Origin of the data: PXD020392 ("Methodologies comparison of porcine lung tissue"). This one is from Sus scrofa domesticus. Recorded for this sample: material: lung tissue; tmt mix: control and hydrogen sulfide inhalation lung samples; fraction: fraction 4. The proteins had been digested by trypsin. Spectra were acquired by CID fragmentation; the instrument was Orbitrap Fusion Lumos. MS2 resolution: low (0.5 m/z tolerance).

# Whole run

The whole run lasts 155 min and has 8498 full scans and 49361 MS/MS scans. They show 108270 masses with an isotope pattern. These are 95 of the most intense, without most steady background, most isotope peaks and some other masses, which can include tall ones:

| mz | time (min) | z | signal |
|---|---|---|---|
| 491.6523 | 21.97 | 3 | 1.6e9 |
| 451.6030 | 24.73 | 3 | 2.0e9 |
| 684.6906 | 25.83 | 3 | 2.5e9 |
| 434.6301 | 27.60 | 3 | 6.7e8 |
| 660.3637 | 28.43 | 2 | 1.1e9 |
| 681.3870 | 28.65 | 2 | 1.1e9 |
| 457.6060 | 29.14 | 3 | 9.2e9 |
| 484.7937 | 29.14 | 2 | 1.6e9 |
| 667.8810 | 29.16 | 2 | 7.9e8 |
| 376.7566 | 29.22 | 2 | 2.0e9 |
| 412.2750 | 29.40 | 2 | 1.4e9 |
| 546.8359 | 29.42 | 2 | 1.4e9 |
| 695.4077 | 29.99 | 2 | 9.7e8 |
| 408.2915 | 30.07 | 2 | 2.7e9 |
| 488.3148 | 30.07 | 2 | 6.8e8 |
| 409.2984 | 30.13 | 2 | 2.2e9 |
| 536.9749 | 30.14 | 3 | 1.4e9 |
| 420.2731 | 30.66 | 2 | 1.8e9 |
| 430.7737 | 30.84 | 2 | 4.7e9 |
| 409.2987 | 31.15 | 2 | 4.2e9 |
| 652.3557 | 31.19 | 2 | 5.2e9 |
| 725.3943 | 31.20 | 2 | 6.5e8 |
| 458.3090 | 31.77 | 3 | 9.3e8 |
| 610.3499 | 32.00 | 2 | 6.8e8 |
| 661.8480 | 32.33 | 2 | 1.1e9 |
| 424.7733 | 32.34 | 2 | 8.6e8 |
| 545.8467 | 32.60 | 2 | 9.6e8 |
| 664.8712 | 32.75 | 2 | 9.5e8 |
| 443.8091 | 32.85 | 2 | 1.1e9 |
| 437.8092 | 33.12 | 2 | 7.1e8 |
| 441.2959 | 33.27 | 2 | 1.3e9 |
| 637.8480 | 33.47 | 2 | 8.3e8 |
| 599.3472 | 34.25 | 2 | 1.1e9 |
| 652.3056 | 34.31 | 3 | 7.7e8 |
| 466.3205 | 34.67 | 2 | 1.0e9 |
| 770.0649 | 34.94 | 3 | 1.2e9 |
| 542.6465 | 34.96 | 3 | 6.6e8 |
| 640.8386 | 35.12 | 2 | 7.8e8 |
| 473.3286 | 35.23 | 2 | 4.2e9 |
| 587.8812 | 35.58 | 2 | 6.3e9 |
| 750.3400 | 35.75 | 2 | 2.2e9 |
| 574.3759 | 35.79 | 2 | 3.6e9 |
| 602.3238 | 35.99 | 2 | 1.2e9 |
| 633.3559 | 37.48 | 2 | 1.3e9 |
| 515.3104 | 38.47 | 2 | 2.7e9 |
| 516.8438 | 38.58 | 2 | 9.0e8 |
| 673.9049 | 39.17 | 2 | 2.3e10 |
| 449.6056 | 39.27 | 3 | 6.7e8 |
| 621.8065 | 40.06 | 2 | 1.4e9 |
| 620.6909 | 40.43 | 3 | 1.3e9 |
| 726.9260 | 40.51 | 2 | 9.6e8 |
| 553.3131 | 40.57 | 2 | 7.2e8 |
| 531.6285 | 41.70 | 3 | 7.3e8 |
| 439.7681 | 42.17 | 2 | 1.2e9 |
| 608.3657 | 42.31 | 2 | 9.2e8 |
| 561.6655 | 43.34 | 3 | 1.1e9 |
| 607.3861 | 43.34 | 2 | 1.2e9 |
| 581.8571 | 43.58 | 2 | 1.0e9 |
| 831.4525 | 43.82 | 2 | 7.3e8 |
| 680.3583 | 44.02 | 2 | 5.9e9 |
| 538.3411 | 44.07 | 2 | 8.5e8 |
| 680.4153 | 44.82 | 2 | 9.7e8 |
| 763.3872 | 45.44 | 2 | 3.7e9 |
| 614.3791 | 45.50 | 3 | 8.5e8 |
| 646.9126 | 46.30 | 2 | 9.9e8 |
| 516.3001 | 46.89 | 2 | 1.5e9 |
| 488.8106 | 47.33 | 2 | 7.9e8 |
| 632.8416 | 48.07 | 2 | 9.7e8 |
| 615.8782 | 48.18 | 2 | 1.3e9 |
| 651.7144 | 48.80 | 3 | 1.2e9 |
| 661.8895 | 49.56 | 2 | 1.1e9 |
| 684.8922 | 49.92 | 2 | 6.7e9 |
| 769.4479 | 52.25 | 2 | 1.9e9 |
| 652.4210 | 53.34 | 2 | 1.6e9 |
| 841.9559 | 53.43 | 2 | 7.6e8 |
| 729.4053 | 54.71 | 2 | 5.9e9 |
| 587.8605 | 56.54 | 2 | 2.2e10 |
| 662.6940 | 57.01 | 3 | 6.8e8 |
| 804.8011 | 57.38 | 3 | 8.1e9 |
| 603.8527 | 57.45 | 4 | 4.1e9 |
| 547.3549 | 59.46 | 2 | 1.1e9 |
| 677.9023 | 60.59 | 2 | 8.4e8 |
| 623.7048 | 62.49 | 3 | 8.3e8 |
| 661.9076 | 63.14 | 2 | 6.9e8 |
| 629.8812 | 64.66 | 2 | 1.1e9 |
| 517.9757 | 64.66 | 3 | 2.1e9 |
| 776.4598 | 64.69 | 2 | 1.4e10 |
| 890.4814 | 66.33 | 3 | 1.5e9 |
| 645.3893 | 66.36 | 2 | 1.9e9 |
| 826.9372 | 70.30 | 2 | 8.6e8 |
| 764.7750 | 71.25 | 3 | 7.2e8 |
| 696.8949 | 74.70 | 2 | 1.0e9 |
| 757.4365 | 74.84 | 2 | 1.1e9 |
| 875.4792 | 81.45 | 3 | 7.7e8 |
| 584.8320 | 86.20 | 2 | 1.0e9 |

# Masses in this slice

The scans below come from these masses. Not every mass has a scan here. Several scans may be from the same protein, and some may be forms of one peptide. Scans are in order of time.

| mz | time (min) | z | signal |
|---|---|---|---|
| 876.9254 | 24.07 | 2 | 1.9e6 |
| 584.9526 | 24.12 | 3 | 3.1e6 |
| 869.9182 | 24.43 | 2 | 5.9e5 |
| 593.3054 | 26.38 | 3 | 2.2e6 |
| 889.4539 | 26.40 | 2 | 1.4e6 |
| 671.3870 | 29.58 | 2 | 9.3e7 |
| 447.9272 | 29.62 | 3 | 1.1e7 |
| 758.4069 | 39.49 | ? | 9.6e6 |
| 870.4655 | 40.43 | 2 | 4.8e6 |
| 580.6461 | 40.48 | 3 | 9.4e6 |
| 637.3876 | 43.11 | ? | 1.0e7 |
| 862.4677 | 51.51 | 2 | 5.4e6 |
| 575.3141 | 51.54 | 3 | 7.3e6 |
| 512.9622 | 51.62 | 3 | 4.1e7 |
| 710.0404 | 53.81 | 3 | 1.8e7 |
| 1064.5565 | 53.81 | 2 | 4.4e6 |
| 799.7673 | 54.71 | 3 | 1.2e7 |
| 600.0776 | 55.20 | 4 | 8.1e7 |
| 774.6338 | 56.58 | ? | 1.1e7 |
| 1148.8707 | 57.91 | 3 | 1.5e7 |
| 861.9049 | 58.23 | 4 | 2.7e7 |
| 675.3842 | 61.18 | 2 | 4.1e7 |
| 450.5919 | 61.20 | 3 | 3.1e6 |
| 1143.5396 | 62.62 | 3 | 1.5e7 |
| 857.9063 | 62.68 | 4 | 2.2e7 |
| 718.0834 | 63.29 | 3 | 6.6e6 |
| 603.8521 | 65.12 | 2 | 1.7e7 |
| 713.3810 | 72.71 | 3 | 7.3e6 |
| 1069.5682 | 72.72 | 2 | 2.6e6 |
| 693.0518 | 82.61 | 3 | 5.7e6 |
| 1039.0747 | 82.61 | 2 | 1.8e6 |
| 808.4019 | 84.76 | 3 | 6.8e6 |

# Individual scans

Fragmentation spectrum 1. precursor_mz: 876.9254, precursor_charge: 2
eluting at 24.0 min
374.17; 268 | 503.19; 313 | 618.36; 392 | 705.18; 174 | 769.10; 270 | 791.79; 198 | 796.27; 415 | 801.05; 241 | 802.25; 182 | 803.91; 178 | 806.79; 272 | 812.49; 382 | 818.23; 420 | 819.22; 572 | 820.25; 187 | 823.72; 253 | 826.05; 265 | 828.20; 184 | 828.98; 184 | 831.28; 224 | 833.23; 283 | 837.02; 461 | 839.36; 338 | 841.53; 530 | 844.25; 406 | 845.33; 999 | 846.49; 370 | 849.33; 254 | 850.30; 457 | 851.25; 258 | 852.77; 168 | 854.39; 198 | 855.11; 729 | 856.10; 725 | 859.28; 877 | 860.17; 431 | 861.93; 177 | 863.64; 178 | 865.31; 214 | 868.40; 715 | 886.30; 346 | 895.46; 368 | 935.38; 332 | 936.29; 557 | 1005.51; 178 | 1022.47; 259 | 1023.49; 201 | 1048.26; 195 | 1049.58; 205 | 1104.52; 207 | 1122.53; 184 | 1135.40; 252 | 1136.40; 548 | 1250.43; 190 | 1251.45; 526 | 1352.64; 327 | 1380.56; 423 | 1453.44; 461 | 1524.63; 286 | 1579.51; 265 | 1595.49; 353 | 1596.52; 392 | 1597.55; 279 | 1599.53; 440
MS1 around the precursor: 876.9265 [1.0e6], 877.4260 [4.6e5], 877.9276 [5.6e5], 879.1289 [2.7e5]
Match: [TMT6plex]-ATSESTESVEEAQR (0.90)
Labelled peaks: 374.17: y3 or a2; 503.19: y4; 618.36: b4; 705.18: b5; 818.23: y7; 935.38: b7; 1022.47: b8; 1023.49: b8 isotope; 1048.26: y9; 1135.40: y10; 1250.43: b10

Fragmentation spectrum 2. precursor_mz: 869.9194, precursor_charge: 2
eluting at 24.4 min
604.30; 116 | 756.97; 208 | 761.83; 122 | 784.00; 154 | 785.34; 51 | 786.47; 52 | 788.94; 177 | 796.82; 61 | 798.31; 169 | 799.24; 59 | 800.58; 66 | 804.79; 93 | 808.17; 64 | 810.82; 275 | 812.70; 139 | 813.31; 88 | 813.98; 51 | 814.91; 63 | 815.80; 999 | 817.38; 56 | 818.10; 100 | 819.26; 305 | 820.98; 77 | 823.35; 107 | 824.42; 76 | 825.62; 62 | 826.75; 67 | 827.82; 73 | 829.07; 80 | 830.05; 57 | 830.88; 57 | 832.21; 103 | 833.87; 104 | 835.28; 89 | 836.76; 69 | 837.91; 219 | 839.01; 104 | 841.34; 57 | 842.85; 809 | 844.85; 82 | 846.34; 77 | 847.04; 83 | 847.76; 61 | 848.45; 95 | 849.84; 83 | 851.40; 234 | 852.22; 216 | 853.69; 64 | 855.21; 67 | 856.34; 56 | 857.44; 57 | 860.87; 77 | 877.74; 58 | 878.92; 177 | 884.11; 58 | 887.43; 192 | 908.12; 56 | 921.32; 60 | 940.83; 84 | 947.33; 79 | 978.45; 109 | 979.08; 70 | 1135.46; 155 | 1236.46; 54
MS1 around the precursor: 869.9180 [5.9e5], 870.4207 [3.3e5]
Match: [TMT6plex]-ATSDSTESVEEAQR (0.90)
Labelled peaks: 604.30: b4; 921.32: b7; 947.33: y8; 1135.46: y10; 1236.46: b10

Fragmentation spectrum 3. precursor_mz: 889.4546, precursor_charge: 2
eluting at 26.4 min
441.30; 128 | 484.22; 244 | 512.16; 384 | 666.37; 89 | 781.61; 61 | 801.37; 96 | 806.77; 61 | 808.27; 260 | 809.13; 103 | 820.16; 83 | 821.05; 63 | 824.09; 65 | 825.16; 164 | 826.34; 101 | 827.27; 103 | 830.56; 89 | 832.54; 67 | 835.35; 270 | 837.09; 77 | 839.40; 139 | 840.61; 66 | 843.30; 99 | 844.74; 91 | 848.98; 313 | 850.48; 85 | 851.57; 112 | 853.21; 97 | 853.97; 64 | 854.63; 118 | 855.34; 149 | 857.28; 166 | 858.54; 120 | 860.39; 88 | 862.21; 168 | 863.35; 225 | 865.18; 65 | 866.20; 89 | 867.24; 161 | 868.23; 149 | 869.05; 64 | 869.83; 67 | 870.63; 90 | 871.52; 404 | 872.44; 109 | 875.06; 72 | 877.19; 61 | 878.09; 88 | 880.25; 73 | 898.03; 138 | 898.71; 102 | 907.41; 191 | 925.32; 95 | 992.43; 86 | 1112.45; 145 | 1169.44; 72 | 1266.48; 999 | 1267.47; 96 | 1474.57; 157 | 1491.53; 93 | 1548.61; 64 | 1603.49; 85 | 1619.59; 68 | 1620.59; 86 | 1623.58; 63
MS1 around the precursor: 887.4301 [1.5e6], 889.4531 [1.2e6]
Match: [TMT6plex]-GPGAPGPGAPATGAGEER (0.90)
Labelled peaks: 441.30: b3; 484.22: a4; 512.16: b4; 666.37: b6; 863.35: a9; 880.25: precursor-H2O++; 1112.45: y12; 1169.44: y13; 1266.48: y14; 1267.47: y14 isotope; 1474.57: b16 or y17-NH3; 1491.53: y17

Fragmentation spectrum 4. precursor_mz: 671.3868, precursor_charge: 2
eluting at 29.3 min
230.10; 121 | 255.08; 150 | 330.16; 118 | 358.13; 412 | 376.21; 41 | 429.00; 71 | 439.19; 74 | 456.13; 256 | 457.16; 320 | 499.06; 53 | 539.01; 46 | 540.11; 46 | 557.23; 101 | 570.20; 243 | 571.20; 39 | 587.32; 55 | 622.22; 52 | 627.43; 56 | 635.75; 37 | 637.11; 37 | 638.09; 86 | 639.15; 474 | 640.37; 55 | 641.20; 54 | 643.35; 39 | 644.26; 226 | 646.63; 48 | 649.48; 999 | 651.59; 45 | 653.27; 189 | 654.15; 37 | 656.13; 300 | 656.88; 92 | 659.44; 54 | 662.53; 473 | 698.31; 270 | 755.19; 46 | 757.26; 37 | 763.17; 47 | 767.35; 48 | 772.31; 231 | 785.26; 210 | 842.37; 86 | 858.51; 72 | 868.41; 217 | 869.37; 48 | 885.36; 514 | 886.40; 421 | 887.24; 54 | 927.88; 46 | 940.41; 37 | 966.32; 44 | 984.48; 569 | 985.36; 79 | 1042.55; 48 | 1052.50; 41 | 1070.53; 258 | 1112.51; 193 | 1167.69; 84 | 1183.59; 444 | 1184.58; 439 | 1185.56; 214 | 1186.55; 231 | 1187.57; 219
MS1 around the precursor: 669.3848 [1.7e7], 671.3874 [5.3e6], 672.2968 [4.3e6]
Match: [TMT6plex]-QVLQSTPSPR (0.99)
Labelled peaks: 255.08: y2-NH3; 330.16: a1; 358.13: b1; 456.13: y4; 457.16: b2; 557.23: y5; 570.20: b3; 571.20: b3 isotope; 644.26: y6; 662.53: precursor-H2O++; 698.31: b4; 755.19: y7-NH3; 767.35: b5-H2O; 772.31: y7; 785.26: b5; 858.51: a6; 868.41: b6-H2O; 885.36: y8; 984.48: y9; 985.36: y9 isotope; 1042.55: a8; 1052.50: b8-H2O; 1070.53: b8; 1167.69: b9

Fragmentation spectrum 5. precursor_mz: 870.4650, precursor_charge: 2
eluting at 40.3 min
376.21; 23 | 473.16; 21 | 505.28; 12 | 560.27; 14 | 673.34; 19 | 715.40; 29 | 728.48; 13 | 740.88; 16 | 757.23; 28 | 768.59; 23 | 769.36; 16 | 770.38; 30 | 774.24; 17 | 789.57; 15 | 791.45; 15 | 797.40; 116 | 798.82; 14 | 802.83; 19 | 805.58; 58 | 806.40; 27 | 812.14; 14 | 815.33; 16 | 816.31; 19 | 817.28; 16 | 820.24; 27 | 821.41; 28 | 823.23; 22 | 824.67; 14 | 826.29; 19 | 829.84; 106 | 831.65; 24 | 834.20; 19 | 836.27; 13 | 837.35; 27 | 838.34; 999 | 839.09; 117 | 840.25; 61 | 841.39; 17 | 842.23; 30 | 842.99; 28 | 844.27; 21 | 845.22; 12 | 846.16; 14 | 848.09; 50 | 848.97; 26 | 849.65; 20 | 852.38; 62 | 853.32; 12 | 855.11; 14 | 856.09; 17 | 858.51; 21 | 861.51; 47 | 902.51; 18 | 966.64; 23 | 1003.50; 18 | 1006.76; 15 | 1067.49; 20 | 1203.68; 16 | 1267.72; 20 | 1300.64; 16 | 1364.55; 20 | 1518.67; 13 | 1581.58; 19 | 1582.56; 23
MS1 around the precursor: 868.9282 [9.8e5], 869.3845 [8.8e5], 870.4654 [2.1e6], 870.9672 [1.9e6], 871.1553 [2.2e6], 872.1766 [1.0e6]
Match: [TMT6plex]-NESLTSM[Oxidation]NLEK[TMT6plex] (0.90)
Labelled peaks: 376.21: y1; 473.16: b2; 715.40: y4-NH3; 966.64: y6; 1067.49: y7; 1267.72: y9

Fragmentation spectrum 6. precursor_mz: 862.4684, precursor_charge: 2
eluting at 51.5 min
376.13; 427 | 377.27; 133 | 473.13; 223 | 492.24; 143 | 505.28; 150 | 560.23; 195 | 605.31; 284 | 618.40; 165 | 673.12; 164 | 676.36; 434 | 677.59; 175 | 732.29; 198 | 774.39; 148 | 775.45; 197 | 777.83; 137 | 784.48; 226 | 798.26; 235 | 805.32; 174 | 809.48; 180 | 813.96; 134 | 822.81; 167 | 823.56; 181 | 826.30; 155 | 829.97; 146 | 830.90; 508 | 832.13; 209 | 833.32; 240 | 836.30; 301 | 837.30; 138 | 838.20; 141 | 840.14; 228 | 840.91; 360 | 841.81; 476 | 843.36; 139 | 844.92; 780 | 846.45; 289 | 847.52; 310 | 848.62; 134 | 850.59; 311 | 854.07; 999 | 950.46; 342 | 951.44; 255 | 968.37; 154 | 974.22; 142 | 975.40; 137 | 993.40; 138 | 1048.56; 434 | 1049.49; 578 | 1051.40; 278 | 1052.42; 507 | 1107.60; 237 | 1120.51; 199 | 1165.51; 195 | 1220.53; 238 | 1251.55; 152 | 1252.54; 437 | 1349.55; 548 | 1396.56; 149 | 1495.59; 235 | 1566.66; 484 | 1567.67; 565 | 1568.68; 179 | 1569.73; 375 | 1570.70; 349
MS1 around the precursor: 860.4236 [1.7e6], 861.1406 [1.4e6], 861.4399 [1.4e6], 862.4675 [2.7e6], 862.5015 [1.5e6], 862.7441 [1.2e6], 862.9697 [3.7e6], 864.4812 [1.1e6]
Relative to scan 5, the neutral mass is about 15.99 Da lighter. Recurring here: scan 5's b2 and y1. Moved by the same mass: scan 5's y6 to 950.46, y7 to 1051.40, y9 to 1251.55.
Match: [TMT6plex]-NESLTSMNLEK[TMT6plex] (0.99)
Labelled peaks: 376.13: y1; 377.27: y1 isotope; 473.13: b2; 505.28: y2; 560.23: b3; 618.40: y3; 673.12: b4; 732.29: y4; 774.39: b5; 843.36: b6-H2O; 950.46: y6; 951.44: y6 isotope; 974.22: b7-H2O; 1051.40: y7; 1251.55: y9

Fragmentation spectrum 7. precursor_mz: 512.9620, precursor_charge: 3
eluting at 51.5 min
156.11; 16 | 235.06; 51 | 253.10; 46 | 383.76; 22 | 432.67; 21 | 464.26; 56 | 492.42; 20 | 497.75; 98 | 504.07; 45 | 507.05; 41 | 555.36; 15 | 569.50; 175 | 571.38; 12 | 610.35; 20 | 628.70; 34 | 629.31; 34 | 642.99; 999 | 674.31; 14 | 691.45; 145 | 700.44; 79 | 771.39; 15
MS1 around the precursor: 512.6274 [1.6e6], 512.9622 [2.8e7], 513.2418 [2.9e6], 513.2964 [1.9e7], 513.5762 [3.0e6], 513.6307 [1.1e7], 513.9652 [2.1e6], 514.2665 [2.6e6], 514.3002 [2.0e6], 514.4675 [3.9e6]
Match: [TMT6plex]-EVLAERPLFPH (0.99)
Labelled peaks: 156.11: y1; 235.06: y2-H2O; 253.10: y2; 383.76: y6++; 464.26: b6++; 507.05: precursor-H2O+++; 569.50: b8++; 571.38: b3; 610.35: y5; 642.99: b9++; 691.45: b10++; 771.39: b5

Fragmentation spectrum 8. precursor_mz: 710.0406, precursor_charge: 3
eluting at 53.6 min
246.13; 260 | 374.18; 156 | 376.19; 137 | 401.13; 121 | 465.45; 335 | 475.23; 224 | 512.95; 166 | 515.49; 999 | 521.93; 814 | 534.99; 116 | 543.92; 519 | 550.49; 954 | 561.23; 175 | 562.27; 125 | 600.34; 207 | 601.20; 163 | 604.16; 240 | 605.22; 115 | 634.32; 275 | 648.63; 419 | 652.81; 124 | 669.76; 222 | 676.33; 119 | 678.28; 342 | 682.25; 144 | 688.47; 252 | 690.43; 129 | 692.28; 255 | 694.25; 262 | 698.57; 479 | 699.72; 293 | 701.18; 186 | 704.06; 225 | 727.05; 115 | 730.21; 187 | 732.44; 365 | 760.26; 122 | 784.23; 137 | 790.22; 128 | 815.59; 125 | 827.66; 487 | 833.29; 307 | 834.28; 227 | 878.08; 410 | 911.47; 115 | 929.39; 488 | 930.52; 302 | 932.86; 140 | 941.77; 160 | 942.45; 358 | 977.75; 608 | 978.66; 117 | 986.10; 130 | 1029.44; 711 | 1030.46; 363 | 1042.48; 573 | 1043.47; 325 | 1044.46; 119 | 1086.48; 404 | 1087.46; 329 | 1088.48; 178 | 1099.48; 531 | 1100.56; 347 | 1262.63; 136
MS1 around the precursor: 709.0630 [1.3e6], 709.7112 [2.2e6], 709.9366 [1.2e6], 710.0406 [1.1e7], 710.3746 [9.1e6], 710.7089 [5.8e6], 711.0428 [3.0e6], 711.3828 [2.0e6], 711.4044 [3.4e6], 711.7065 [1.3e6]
Match: [TMT6plex]-EELEAQLGPVTQETQAR (0.99)
Labelled peaks: 246.13: y2; 374.18: y3; 475.23: y4; 515.49: y9++; 543.92: y10++; 550.49: b8++; 600.34: y11++; 604.16: y5; 605.22: y5 isotope; 648.63: b10++; 698.57: b11++; 704.06: precursor-H2O+++; 730.21: b4; 732.44: y6; 827.66: b13++; 833.29: y7; 878.08: b14++; 911.47: b6-H2O; 929.39: b6; 930.52: b6 isotope; 932.86: b15-H2O++; 942.45: b15++; 977.75: b16++; 1029.44: y9; 1030.46: y9 isotope; 1042.48: b7; 1043.47: b7 isotope; 1086.48: y10; 1087.46: y10 isotope; 1099.48: b8; 1100.56: b8 isotope

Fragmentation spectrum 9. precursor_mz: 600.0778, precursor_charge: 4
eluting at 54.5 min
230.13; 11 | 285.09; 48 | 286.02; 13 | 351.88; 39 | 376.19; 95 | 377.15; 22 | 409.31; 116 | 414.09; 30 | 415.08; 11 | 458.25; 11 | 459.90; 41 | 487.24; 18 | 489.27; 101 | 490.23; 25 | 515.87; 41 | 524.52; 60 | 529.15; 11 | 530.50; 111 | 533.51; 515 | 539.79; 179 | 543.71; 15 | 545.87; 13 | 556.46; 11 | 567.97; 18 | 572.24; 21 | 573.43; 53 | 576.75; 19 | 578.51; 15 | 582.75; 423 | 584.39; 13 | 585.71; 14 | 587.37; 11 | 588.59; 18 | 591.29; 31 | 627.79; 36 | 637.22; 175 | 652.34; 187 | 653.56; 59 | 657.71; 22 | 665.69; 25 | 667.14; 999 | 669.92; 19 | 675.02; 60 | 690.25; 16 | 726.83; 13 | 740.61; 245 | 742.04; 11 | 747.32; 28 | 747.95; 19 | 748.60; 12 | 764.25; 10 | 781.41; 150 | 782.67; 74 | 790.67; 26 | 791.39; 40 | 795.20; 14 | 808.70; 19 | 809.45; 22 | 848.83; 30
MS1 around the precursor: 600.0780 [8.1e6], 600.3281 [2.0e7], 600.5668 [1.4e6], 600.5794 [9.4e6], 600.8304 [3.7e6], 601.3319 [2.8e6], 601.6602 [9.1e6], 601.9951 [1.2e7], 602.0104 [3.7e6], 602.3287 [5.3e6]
Match: [TMT6plex]-K[TMT6plex]DDLEGTDFHEYLK[TMT6plex] (0.99)
Labelled peaks: 351.88: b2++; 376.19: y1; 377.15: y1 isotope; 409.31: b3++; 459.90: y5++; 489.27: y2; 490.23: y2 isotope; 530.50: b5++; 533.51: y6++; 539.79: b10+++; 582.75: b11+++; 637.22: b12+++; 652.34: y3; 667.14: b8++; 740.61: b9++; 781.41: y4

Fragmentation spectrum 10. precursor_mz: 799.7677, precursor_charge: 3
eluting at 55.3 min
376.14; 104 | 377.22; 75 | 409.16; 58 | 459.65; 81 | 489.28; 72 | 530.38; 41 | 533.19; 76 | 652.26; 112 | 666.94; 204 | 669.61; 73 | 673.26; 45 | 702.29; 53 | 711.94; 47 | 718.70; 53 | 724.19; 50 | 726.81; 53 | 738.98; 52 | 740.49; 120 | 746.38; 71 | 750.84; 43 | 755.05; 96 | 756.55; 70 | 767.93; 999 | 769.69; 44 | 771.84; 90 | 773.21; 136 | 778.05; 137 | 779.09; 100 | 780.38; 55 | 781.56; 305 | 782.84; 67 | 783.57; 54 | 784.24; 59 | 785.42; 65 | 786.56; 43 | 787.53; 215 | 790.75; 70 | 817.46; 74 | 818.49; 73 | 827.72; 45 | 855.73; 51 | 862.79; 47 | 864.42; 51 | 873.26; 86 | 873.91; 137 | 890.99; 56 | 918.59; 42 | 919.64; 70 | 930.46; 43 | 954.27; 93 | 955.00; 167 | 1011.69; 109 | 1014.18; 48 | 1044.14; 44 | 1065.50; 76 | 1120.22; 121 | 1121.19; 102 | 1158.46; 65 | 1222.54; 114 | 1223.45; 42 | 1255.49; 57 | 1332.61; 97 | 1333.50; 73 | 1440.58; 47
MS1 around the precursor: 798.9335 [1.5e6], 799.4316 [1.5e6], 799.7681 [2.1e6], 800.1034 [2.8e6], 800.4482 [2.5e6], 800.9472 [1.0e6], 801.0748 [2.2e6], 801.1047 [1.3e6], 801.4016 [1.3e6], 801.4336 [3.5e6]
The same neutral mass as scan 9, in a different charge state. Shared peaks include scan 9's b5++, b8++, b9++, y1, y2, y3, y4 and y5++.
Match: [TMT6plex]-K[TMT6plex]DDLEGTDFHEYLK[TMT6plex] (0.99)
Labelled peaks: 376.14: y1; 409.16: b3++; 459.65: y5++; 489.28: y2; 530.38: b5++; 652.26: y3; 666.94: b8++; 702.29: b2; 740.49: b9++; 781.56: y4; 790.75: y11++; 817.46: b3; 873.91: b11++; 918.59: y5; 930.46: b4; 955.00: b12++; 1011.69: b13++; 1065.50: y6; 1332.61: b8; 1333.50: b8 isotope

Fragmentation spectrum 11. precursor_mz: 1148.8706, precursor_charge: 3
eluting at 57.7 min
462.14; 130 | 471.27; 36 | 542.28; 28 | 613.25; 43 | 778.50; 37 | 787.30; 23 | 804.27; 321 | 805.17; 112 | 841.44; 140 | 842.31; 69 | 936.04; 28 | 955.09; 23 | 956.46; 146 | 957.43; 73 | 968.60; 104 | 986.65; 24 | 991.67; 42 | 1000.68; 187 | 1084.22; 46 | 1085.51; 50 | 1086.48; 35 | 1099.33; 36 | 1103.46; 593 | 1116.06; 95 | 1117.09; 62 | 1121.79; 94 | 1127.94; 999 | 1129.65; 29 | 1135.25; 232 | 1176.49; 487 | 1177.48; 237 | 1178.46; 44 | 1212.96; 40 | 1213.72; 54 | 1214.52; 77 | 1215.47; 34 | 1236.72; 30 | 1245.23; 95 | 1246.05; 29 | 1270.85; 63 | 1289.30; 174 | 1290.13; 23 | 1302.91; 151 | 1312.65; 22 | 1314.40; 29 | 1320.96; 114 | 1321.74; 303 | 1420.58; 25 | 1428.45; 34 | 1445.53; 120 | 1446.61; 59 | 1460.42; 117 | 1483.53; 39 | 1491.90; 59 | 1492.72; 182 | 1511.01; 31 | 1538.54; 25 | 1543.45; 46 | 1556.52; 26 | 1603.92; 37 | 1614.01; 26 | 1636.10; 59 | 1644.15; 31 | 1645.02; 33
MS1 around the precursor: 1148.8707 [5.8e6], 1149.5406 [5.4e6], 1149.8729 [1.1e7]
Match: [TMT6plex]-LQAALDDEEAGGRPAM[Oxidation]EPGN[Deamidated]GSLDLGGDSAER (0.40)
Labelled peaks: 462.14: y4; 471.27: b2; 542.28: b3; 613.25: b4; 804.27: y8; 805.17: y8 isotope; 841.44: b6; 842.31: b6 isotope; 936.04: b16++; 956.46: b7; 957.43: b7 isotope; 968.60: y29+++; 1000.68: b17++; 1085.51: b8; 1086.48: b8 isotope; 1116.06: y23++; 1135.25: b20++; 1176.49: y12; 1177.48: y12 isotope; 1214.52: b9; 1215.47: b9 isotope; 1245.23: y25++; 1302.91: y26++; 1320.96: b24++; 1445.53: y15; 1446.61: y15 isotope

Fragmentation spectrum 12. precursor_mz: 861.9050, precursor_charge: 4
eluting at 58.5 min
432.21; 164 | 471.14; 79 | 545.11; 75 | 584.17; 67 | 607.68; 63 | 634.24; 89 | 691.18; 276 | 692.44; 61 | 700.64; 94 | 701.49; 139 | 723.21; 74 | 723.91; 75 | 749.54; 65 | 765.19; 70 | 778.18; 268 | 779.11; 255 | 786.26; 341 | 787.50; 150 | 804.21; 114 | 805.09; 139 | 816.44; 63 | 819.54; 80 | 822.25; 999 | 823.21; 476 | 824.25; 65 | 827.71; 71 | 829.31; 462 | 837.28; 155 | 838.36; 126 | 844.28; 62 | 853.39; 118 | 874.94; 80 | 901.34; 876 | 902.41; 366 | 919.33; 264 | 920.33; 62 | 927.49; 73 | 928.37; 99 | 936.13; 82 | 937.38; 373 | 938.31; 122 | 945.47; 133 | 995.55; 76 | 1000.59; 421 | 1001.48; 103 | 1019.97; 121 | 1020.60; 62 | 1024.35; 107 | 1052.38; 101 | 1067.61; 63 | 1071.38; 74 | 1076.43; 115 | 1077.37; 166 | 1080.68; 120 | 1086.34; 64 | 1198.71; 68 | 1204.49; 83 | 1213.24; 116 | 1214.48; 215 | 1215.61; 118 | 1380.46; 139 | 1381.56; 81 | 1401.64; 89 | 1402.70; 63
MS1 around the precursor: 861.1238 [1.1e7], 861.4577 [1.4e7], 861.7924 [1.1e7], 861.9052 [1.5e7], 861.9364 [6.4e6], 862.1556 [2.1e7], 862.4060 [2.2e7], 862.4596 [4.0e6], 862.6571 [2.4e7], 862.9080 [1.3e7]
Match: [TMT6plex]-LQAALDDEEAGGRPAM[Oxidation]EPGN[Deamidated]GSLDLGGDSAER (0.50); [TMT6plex]-LQAALDDEEAGGRP[Oxidation]AMEPGN[Deamidated]GSLDLGGDSAER (0.30)
Too few site-determining ions to place the modification firmly.
Labelled peaks (first sequence): 471.14: b2; 634.24: y6; 691.18: y7; 723.21: y15++; 786.26: y8-H2O; 804.21: y8; 919.33: y9; 920.33: y9 isotope; 928.37: a7; 936.13: b16++; 945.47: y19++; 1000.59: b17++; 1052.38: y21++; 1067.61: b8-H2O; 1071.38: y22-H2O++; 1077.37: b19++; 1080.68: y22++; 1214.48: b9; 1215.61: b9 isotope

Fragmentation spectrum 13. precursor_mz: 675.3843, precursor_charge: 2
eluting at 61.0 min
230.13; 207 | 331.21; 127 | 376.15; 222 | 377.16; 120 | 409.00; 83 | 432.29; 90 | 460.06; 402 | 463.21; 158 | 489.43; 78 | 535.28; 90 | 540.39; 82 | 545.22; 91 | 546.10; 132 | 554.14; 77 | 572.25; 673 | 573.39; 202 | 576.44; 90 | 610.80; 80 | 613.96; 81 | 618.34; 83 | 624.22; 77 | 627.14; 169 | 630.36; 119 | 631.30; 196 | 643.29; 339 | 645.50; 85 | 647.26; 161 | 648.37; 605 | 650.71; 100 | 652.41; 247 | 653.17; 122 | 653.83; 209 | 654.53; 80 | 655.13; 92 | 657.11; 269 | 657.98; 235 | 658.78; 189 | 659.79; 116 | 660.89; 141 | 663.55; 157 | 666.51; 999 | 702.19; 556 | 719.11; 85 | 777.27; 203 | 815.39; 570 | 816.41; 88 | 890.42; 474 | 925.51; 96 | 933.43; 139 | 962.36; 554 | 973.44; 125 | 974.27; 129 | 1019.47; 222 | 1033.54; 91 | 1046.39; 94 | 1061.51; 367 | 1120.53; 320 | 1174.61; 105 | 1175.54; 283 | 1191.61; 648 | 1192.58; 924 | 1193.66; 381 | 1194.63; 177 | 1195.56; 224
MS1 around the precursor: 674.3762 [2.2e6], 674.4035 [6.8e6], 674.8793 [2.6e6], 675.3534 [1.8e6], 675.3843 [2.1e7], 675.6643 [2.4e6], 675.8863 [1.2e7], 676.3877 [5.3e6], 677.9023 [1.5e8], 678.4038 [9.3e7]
Match: [TMT6plex]-TEIELFVNR (0.99)
Labelled peaks: 331.21: b1; 432.29: a2; 460.06: b2; 535.28: y4; 545.22: a3; 631.30: y5-NH3; 648.37: y5; 666.51: precursor-H2O++; 702.19: b4; 777.27: y6; 815.39: b5; 816.41: b5 isotope; 890.42: y7; 962.36: b6; 1019.47: y8; 1061.51: b7; 1175.54: b8

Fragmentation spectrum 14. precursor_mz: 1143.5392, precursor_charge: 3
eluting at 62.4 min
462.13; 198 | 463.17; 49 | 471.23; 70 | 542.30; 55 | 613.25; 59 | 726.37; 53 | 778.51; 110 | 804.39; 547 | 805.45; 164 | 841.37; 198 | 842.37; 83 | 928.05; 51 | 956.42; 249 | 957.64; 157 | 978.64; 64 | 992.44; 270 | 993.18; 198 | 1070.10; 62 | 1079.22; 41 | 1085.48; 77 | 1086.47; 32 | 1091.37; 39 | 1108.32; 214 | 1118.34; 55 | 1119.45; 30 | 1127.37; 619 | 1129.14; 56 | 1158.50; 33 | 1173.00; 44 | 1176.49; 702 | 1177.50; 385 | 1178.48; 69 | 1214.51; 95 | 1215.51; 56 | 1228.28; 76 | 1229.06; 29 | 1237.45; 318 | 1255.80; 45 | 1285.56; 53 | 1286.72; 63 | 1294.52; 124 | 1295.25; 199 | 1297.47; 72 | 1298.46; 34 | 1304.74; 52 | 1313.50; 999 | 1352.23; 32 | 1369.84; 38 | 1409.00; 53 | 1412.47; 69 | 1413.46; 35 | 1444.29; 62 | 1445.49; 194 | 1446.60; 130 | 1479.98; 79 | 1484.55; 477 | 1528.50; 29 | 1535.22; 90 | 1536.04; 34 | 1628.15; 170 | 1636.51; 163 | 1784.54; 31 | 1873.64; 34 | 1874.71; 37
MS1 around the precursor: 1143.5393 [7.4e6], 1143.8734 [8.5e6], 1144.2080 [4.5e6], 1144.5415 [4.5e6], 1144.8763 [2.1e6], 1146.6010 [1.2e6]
Match: [TMT6plex]-LQAALDDEEAGGRPAMEPGN[Deamidated]GSLDLGGDSAER (0.90)
Labelled peaks: 462.13: y4; 463.17: y4 isotope; 471.23: b2; 542.30: b3; 613.25: b4; 726.37: b5; 778.51: b13++; 804.39: y8; 805.45: y8 isotope; 841.37: b6; 842.37: b6 isotope; 928.05: b16++; 956.42: b7; 992.44: b17++; 1085.48: b8; 1086.47: b8 isotope; 1108.32: y23++; 1127.37: b20++; 1158.50: y12-H2O; 1176.49: y12; 1177.50: y12 isotope; 1214.51: b9; 1215.51: b9 isotope; 1237.45: y25++; 1255.80: b23++; 1285.56: b10; 1294.52: y26++; 1313.50: b24++; 1352.23: y27++; 1369.84: b25++; 1409.00: y28++; 1444.29: y29++; 1445.49: y15; 1446.60: y15 isotope; 1484.55: b28++; 1628.15: b31++; 1873.64: y19; 1874.71: y19 isotope

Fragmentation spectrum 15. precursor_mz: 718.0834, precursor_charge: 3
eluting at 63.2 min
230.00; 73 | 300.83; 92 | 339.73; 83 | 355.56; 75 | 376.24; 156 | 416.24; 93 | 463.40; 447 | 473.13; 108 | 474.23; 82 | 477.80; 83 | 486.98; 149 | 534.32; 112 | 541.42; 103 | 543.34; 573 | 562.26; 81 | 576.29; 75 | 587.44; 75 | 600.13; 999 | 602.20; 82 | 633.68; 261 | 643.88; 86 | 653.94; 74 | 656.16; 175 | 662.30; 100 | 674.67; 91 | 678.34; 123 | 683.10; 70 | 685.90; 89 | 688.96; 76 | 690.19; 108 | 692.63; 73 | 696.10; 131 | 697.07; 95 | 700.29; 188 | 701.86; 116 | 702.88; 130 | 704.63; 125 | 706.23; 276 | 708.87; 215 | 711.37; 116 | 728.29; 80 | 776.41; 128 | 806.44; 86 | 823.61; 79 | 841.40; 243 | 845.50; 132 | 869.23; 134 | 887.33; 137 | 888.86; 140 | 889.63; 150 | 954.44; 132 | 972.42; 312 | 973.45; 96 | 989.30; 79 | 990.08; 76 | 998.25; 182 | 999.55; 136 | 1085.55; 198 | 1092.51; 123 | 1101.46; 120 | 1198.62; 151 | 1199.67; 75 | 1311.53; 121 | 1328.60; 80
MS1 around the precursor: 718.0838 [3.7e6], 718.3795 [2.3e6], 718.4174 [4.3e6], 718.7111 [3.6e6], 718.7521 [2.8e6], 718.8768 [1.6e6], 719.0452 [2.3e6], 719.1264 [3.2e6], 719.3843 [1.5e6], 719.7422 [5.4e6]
Match: [TMT6plex]-QELDEQILLLQHSK[TMT6plex] (0.99)
Labelled peaks: 300.83: y3++ or b3++; 376.24: y1; 463.40: y2; 534.32: y7++ or b7-H2O++; 543.34: b7++; 656.16: b9++; 711.37: y4-NH3; 728.29: y4; 823.61: y5-H2O; 841.40: y5; 845.50: b12++; 954.44: y6 or b6-H2O; 972.42: b6; 973.45: b6 isotope; 1085.55: b7; 1198.62: b8; 1199.67: b8 isotope; 1311.53: b9

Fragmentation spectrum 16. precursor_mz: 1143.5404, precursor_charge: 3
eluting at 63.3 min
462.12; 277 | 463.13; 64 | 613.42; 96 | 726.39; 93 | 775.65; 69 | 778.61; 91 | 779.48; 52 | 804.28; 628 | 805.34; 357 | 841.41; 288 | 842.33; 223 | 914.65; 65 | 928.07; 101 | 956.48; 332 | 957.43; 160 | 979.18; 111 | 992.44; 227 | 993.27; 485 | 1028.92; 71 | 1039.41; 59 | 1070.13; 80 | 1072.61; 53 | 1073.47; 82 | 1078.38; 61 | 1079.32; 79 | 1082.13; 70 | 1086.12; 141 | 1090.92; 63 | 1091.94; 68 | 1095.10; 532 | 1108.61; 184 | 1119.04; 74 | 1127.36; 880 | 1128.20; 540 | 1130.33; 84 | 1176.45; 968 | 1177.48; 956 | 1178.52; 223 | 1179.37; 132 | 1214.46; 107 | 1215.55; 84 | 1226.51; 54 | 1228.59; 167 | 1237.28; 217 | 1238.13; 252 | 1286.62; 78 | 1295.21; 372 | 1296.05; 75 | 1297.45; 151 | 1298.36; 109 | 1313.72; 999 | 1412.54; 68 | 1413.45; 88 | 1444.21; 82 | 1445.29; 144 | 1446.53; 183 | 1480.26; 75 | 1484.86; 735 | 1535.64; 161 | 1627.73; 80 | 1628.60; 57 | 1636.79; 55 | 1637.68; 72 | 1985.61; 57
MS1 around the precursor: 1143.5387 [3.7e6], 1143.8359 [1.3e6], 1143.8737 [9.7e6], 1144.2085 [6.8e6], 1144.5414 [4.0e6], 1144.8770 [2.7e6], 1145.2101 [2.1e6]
Same precursor as scan 14. Shared peaks include scan 14's b17++, b20++, b31++, y4, y8, y12, y25++ and y29++.
Match: [TMT6plex]-LQAALDDEEAGGRPAMEPGN[Deamidated]GSLDLGGDSAER (0.90)
Labelled peaks: 462.12: y4; 463.13: y4 isotope; 613.42: b4; 726.39: b5; 778.61: b13++; 804.28: y8; 805.34: y8 isotope; 841.41: b6; 928.07: b16++; 956.48: b7; 957.43: b7 isotope; 992.44: b17++; 1072.61: y22++; 1127.36: b20++; 1176.45: y12; 1214.46: b9; 1215.55: b9 isotope; 1237.28: y25++; 1444.21: y29++; 1627.73: b31++

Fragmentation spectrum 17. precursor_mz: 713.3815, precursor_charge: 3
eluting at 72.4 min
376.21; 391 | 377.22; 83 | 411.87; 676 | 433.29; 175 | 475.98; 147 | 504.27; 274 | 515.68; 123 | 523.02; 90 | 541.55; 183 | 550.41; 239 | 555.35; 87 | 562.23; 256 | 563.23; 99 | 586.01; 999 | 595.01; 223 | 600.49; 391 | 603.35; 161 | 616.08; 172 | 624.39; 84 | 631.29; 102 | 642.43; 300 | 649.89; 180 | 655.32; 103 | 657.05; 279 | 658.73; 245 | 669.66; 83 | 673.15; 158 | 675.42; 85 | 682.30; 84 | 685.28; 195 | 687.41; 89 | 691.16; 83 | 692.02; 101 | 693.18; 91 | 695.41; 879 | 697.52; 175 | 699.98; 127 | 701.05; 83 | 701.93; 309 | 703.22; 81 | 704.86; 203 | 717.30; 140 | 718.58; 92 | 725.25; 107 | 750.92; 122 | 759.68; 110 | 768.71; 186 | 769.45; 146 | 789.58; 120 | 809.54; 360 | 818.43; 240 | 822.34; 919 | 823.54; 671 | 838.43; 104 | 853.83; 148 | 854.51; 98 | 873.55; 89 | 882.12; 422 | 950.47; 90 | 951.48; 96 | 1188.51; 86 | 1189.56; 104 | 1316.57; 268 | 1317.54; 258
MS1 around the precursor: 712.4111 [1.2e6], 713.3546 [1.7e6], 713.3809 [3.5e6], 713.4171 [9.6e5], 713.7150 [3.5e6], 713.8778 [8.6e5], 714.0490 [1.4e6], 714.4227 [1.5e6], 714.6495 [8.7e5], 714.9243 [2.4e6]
Match: [TMT6plex]-WSITPDTSAQPYWK[TMT6plex] (0.99)
Labelled peaks: 376.21: y1; 377.22: y1 isotope; 411.87: y4++; 515.68: b7++; 550.41: b8-H2O++; 562.23: y2; 563.23: y2 isotope; 586.01: b9-H2O++; 595.01: b9++; 616.08: b3; 649.89: b10-H2O++; 658.73: b10++; 717.30: b4; 725.25: y3; 809.54: y12-H2O++; 818.43: y12++; 822.34: y4; 882.12: b13++; 950.47: y5; 1188.51: b9; 1316.57: b10; 1317.54: b10 isotope

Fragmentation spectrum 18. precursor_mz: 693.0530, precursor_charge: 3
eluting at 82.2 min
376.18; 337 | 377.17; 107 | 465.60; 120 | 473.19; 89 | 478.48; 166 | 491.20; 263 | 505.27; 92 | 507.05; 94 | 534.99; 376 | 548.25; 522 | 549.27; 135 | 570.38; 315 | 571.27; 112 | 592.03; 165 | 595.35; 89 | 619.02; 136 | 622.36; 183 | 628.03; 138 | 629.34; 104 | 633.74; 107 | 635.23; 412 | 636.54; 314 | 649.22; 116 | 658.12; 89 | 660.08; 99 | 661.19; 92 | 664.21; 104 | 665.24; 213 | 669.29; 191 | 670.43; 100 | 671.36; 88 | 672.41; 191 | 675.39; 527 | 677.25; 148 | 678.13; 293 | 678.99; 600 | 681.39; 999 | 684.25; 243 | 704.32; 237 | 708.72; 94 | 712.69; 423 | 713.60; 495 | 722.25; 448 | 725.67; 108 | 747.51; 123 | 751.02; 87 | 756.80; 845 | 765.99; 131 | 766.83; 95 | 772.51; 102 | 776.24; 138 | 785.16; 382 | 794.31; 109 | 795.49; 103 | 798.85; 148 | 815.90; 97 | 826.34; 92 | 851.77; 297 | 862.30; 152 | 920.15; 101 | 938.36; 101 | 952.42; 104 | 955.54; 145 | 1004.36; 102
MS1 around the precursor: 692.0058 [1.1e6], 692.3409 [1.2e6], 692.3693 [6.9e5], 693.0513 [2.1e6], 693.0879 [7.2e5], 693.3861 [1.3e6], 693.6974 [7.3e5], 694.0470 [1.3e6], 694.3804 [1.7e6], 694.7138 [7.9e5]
Match: [TMT6plex]-VAAEILEIADTSSGDK[TMT6plex] (0.99)
Labelled peaks: 376.18: y1; 377.17: y1 isotope; 473.19: y2-H2O; 491.20: y2; 505.27: y8++; 534.99: b8++; 548.25: y3; 549.27: y3 isotope; 570.38: b9++; 628.03: b10++; 635.23: y4; 704.32: y5-H2O; 722.25: y5; 826.34: b6; 938.36: y7; 955.54: b7

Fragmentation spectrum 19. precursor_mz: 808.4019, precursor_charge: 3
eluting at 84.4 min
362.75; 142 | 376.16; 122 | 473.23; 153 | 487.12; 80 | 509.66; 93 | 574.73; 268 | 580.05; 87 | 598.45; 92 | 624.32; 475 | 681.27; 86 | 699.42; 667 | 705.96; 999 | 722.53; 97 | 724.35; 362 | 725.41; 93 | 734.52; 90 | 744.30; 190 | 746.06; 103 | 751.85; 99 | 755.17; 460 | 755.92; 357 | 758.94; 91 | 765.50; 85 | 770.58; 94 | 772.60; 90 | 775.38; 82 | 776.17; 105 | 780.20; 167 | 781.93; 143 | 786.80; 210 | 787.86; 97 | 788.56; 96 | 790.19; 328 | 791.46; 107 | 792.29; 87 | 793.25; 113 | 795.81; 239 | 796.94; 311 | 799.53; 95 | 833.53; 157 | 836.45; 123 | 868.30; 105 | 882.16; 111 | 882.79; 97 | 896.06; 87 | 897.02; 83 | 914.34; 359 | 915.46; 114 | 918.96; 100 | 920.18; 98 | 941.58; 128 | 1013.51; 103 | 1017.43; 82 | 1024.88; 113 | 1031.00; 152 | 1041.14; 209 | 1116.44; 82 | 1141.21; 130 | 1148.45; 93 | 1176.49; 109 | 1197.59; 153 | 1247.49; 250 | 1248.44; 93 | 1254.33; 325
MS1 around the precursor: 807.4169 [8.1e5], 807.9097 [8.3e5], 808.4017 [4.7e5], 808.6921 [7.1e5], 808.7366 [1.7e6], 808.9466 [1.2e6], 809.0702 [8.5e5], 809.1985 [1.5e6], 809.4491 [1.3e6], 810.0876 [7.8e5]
Match: none found

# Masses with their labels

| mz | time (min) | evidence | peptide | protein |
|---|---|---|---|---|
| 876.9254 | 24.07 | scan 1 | [TMT6plex]-ATSESTESVEEAQR | VLIG-type G domain-containing protein (F1RMQ6) |
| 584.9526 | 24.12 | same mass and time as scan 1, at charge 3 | [TMT6plex]-ATSESTESVEEAQR | VLIG-type G domain-containing protein (F1RMQ6) |
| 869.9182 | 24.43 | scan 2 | [TMT6plex]-ATSDSTESVEEAQR | a variant or close relative of VLIG-type G domain-containing protein (F1RMQ6) |
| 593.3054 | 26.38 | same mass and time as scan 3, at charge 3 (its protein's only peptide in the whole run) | [TMT6plex]-GPGAPGPGAPATGAGEER | ADRA2A (rests on one peptide) |
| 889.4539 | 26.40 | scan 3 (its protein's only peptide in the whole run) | [TMT6plex]-GPGAPGPGAPATGAGEER | ADRA2A (rests on one peptide) |
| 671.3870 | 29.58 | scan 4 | [TMT6plex]-QVLQSTPSPR | PALM2AKAP2 |
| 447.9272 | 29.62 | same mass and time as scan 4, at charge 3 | [TMT6plex]-QVLQSTPSPR | PALM2AKAP2 |
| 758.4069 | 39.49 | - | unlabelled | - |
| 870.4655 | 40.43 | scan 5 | [TMT6plex]-NESLTSM[Oxidation]NLEK[TMT6plex] | FAM162A |
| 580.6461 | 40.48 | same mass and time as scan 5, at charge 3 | [TMT6plex]-NESLTSM[Oxidation]NLEK[TMT6plex] | FAM162A |
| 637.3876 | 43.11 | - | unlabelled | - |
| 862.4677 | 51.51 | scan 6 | [TMT6plex]-NESLTSMNLEK[TMT6plex] | FAM162A |
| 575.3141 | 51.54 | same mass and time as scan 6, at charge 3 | [TMT6plex]-NESLTSMNLEK[TMT6plex] | FAM162A |
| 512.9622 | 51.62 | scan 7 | [TMT6plex]-EVLAERPLFPH | Heterogeneous nuclear ribonucleoprotein U (A0A4X1T3W7) |
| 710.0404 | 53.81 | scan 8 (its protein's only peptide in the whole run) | [TMT6plex]-EELEAQLGPVTQETQAR | APOE (rests on one peptide) |
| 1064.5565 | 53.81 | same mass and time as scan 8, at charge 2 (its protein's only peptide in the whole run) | [TMT6plex]-EELEAQLGPVTQETQAR | APOE (rests on one peptide) |
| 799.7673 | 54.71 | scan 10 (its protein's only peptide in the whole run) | [TMT6plex]-K[TMT6plex]DDLEGTDFHEYLK[TMT6plex] | GIMAP4 (rests on one peptide) |
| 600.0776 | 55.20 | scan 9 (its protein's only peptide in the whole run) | [TMT6plex]-K[TMT6plex]DDLEGTDFHEYLK[TMT6plex] | GIMAP4 (rests on one peptide) |
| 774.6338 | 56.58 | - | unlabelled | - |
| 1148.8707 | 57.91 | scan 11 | [TMT6plex]-LQAALDDEEAGGRPAM[Oxidation]EPGN[Deamidated]GSLDLGGDSAER (only a guess) | Heterogeneous nuclear ribonucleoprotein U (A0A4X1T3W7), if the peptide is right |
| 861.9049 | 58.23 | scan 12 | [TMT6plex]-LQAALDDEEAGGRPAM[Oxidation]EPGN[Deamidated]GSLDLGGDSAER (only a guess) | Heterogeneous nuclear ribonucleoprotein U (A0A4X1T3W7), if the peptide is right |
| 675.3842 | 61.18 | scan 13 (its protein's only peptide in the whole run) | [TMT6plex]-TEIELFVNR | TM9SF2 (rests on one peptide) |
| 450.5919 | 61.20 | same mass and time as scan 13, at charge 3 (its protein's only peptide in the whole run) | [TMT6plex]-TEIELFVNR | TM9SF2 (rests on one peptide) |
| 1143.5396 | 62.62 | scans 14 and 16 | [TMT6plex]-LQAALDDEEAGGRPAMEPGN[Deamidated]GSLDLGGDSAER | Heterogeneous nuclear ribonucleoprotein U (A0A4X1T3W7) |
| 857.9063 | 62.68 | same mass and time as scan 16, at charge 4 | [TMT6plex]-LQAALDDEEAGGRPAMEPGN[Deamidated]GSLDLGGDSAER | Heterogeneous nuclear ribonucleoprotein U (A0A4X1T3W7) |
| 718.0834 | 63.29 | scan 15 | [TMT6plex]-QELDEQILLLQHSK[TMT6plex] | PALM2AKAP2 |
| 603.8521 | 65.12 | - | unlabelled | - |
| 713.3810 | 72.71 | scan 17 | [TMT6plex]-WSITPDTSAQPYWK[TMT6plex] | VLIG-type G domain-containing protein (F1RMQ6) |
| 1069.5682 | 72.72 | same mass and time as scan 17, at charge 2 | [TMT6plex]-WSITPDTSAQPYWK[TMT6plex] | VLIG-type G domain-containing protein (F1RMQ6) |
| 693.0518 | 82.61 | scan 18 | [TMT6plex]-VAAEILEIADTSSGDK[TMT6plex] | Annexin (A0A8D1TFV6) |
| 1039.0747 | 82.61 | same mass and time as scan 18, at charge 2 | [TMT6plex]-VAAEILEIADTSSGDK[TMT6plex] | Annexin (A0A8D1TFV6) |
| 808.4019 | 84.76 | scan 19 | unlabelled | - |

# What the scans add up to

- Scans 1, 2 and 17: 3 peptides of VLIG-type G domain-containing protein (LOC110255360, F1RMQ6) or of its close relatives.
- Scans 4 and 15: 2 peptides of PALM2-AKAP2 fusion (PALM2AKAP2, A0A8D0S1X6). These scans cover residues 31-44 and 1209-1218 of its 1343 residues.
- Scans 7, 14 and 16: 2 peptides of Heterogeneous nuclear ribonucleoprotein U (A0A4X1T3W7). These scans cover residues 38-69 and 437-447 of its 825 residues. Scans 11 and 12 may belong here too.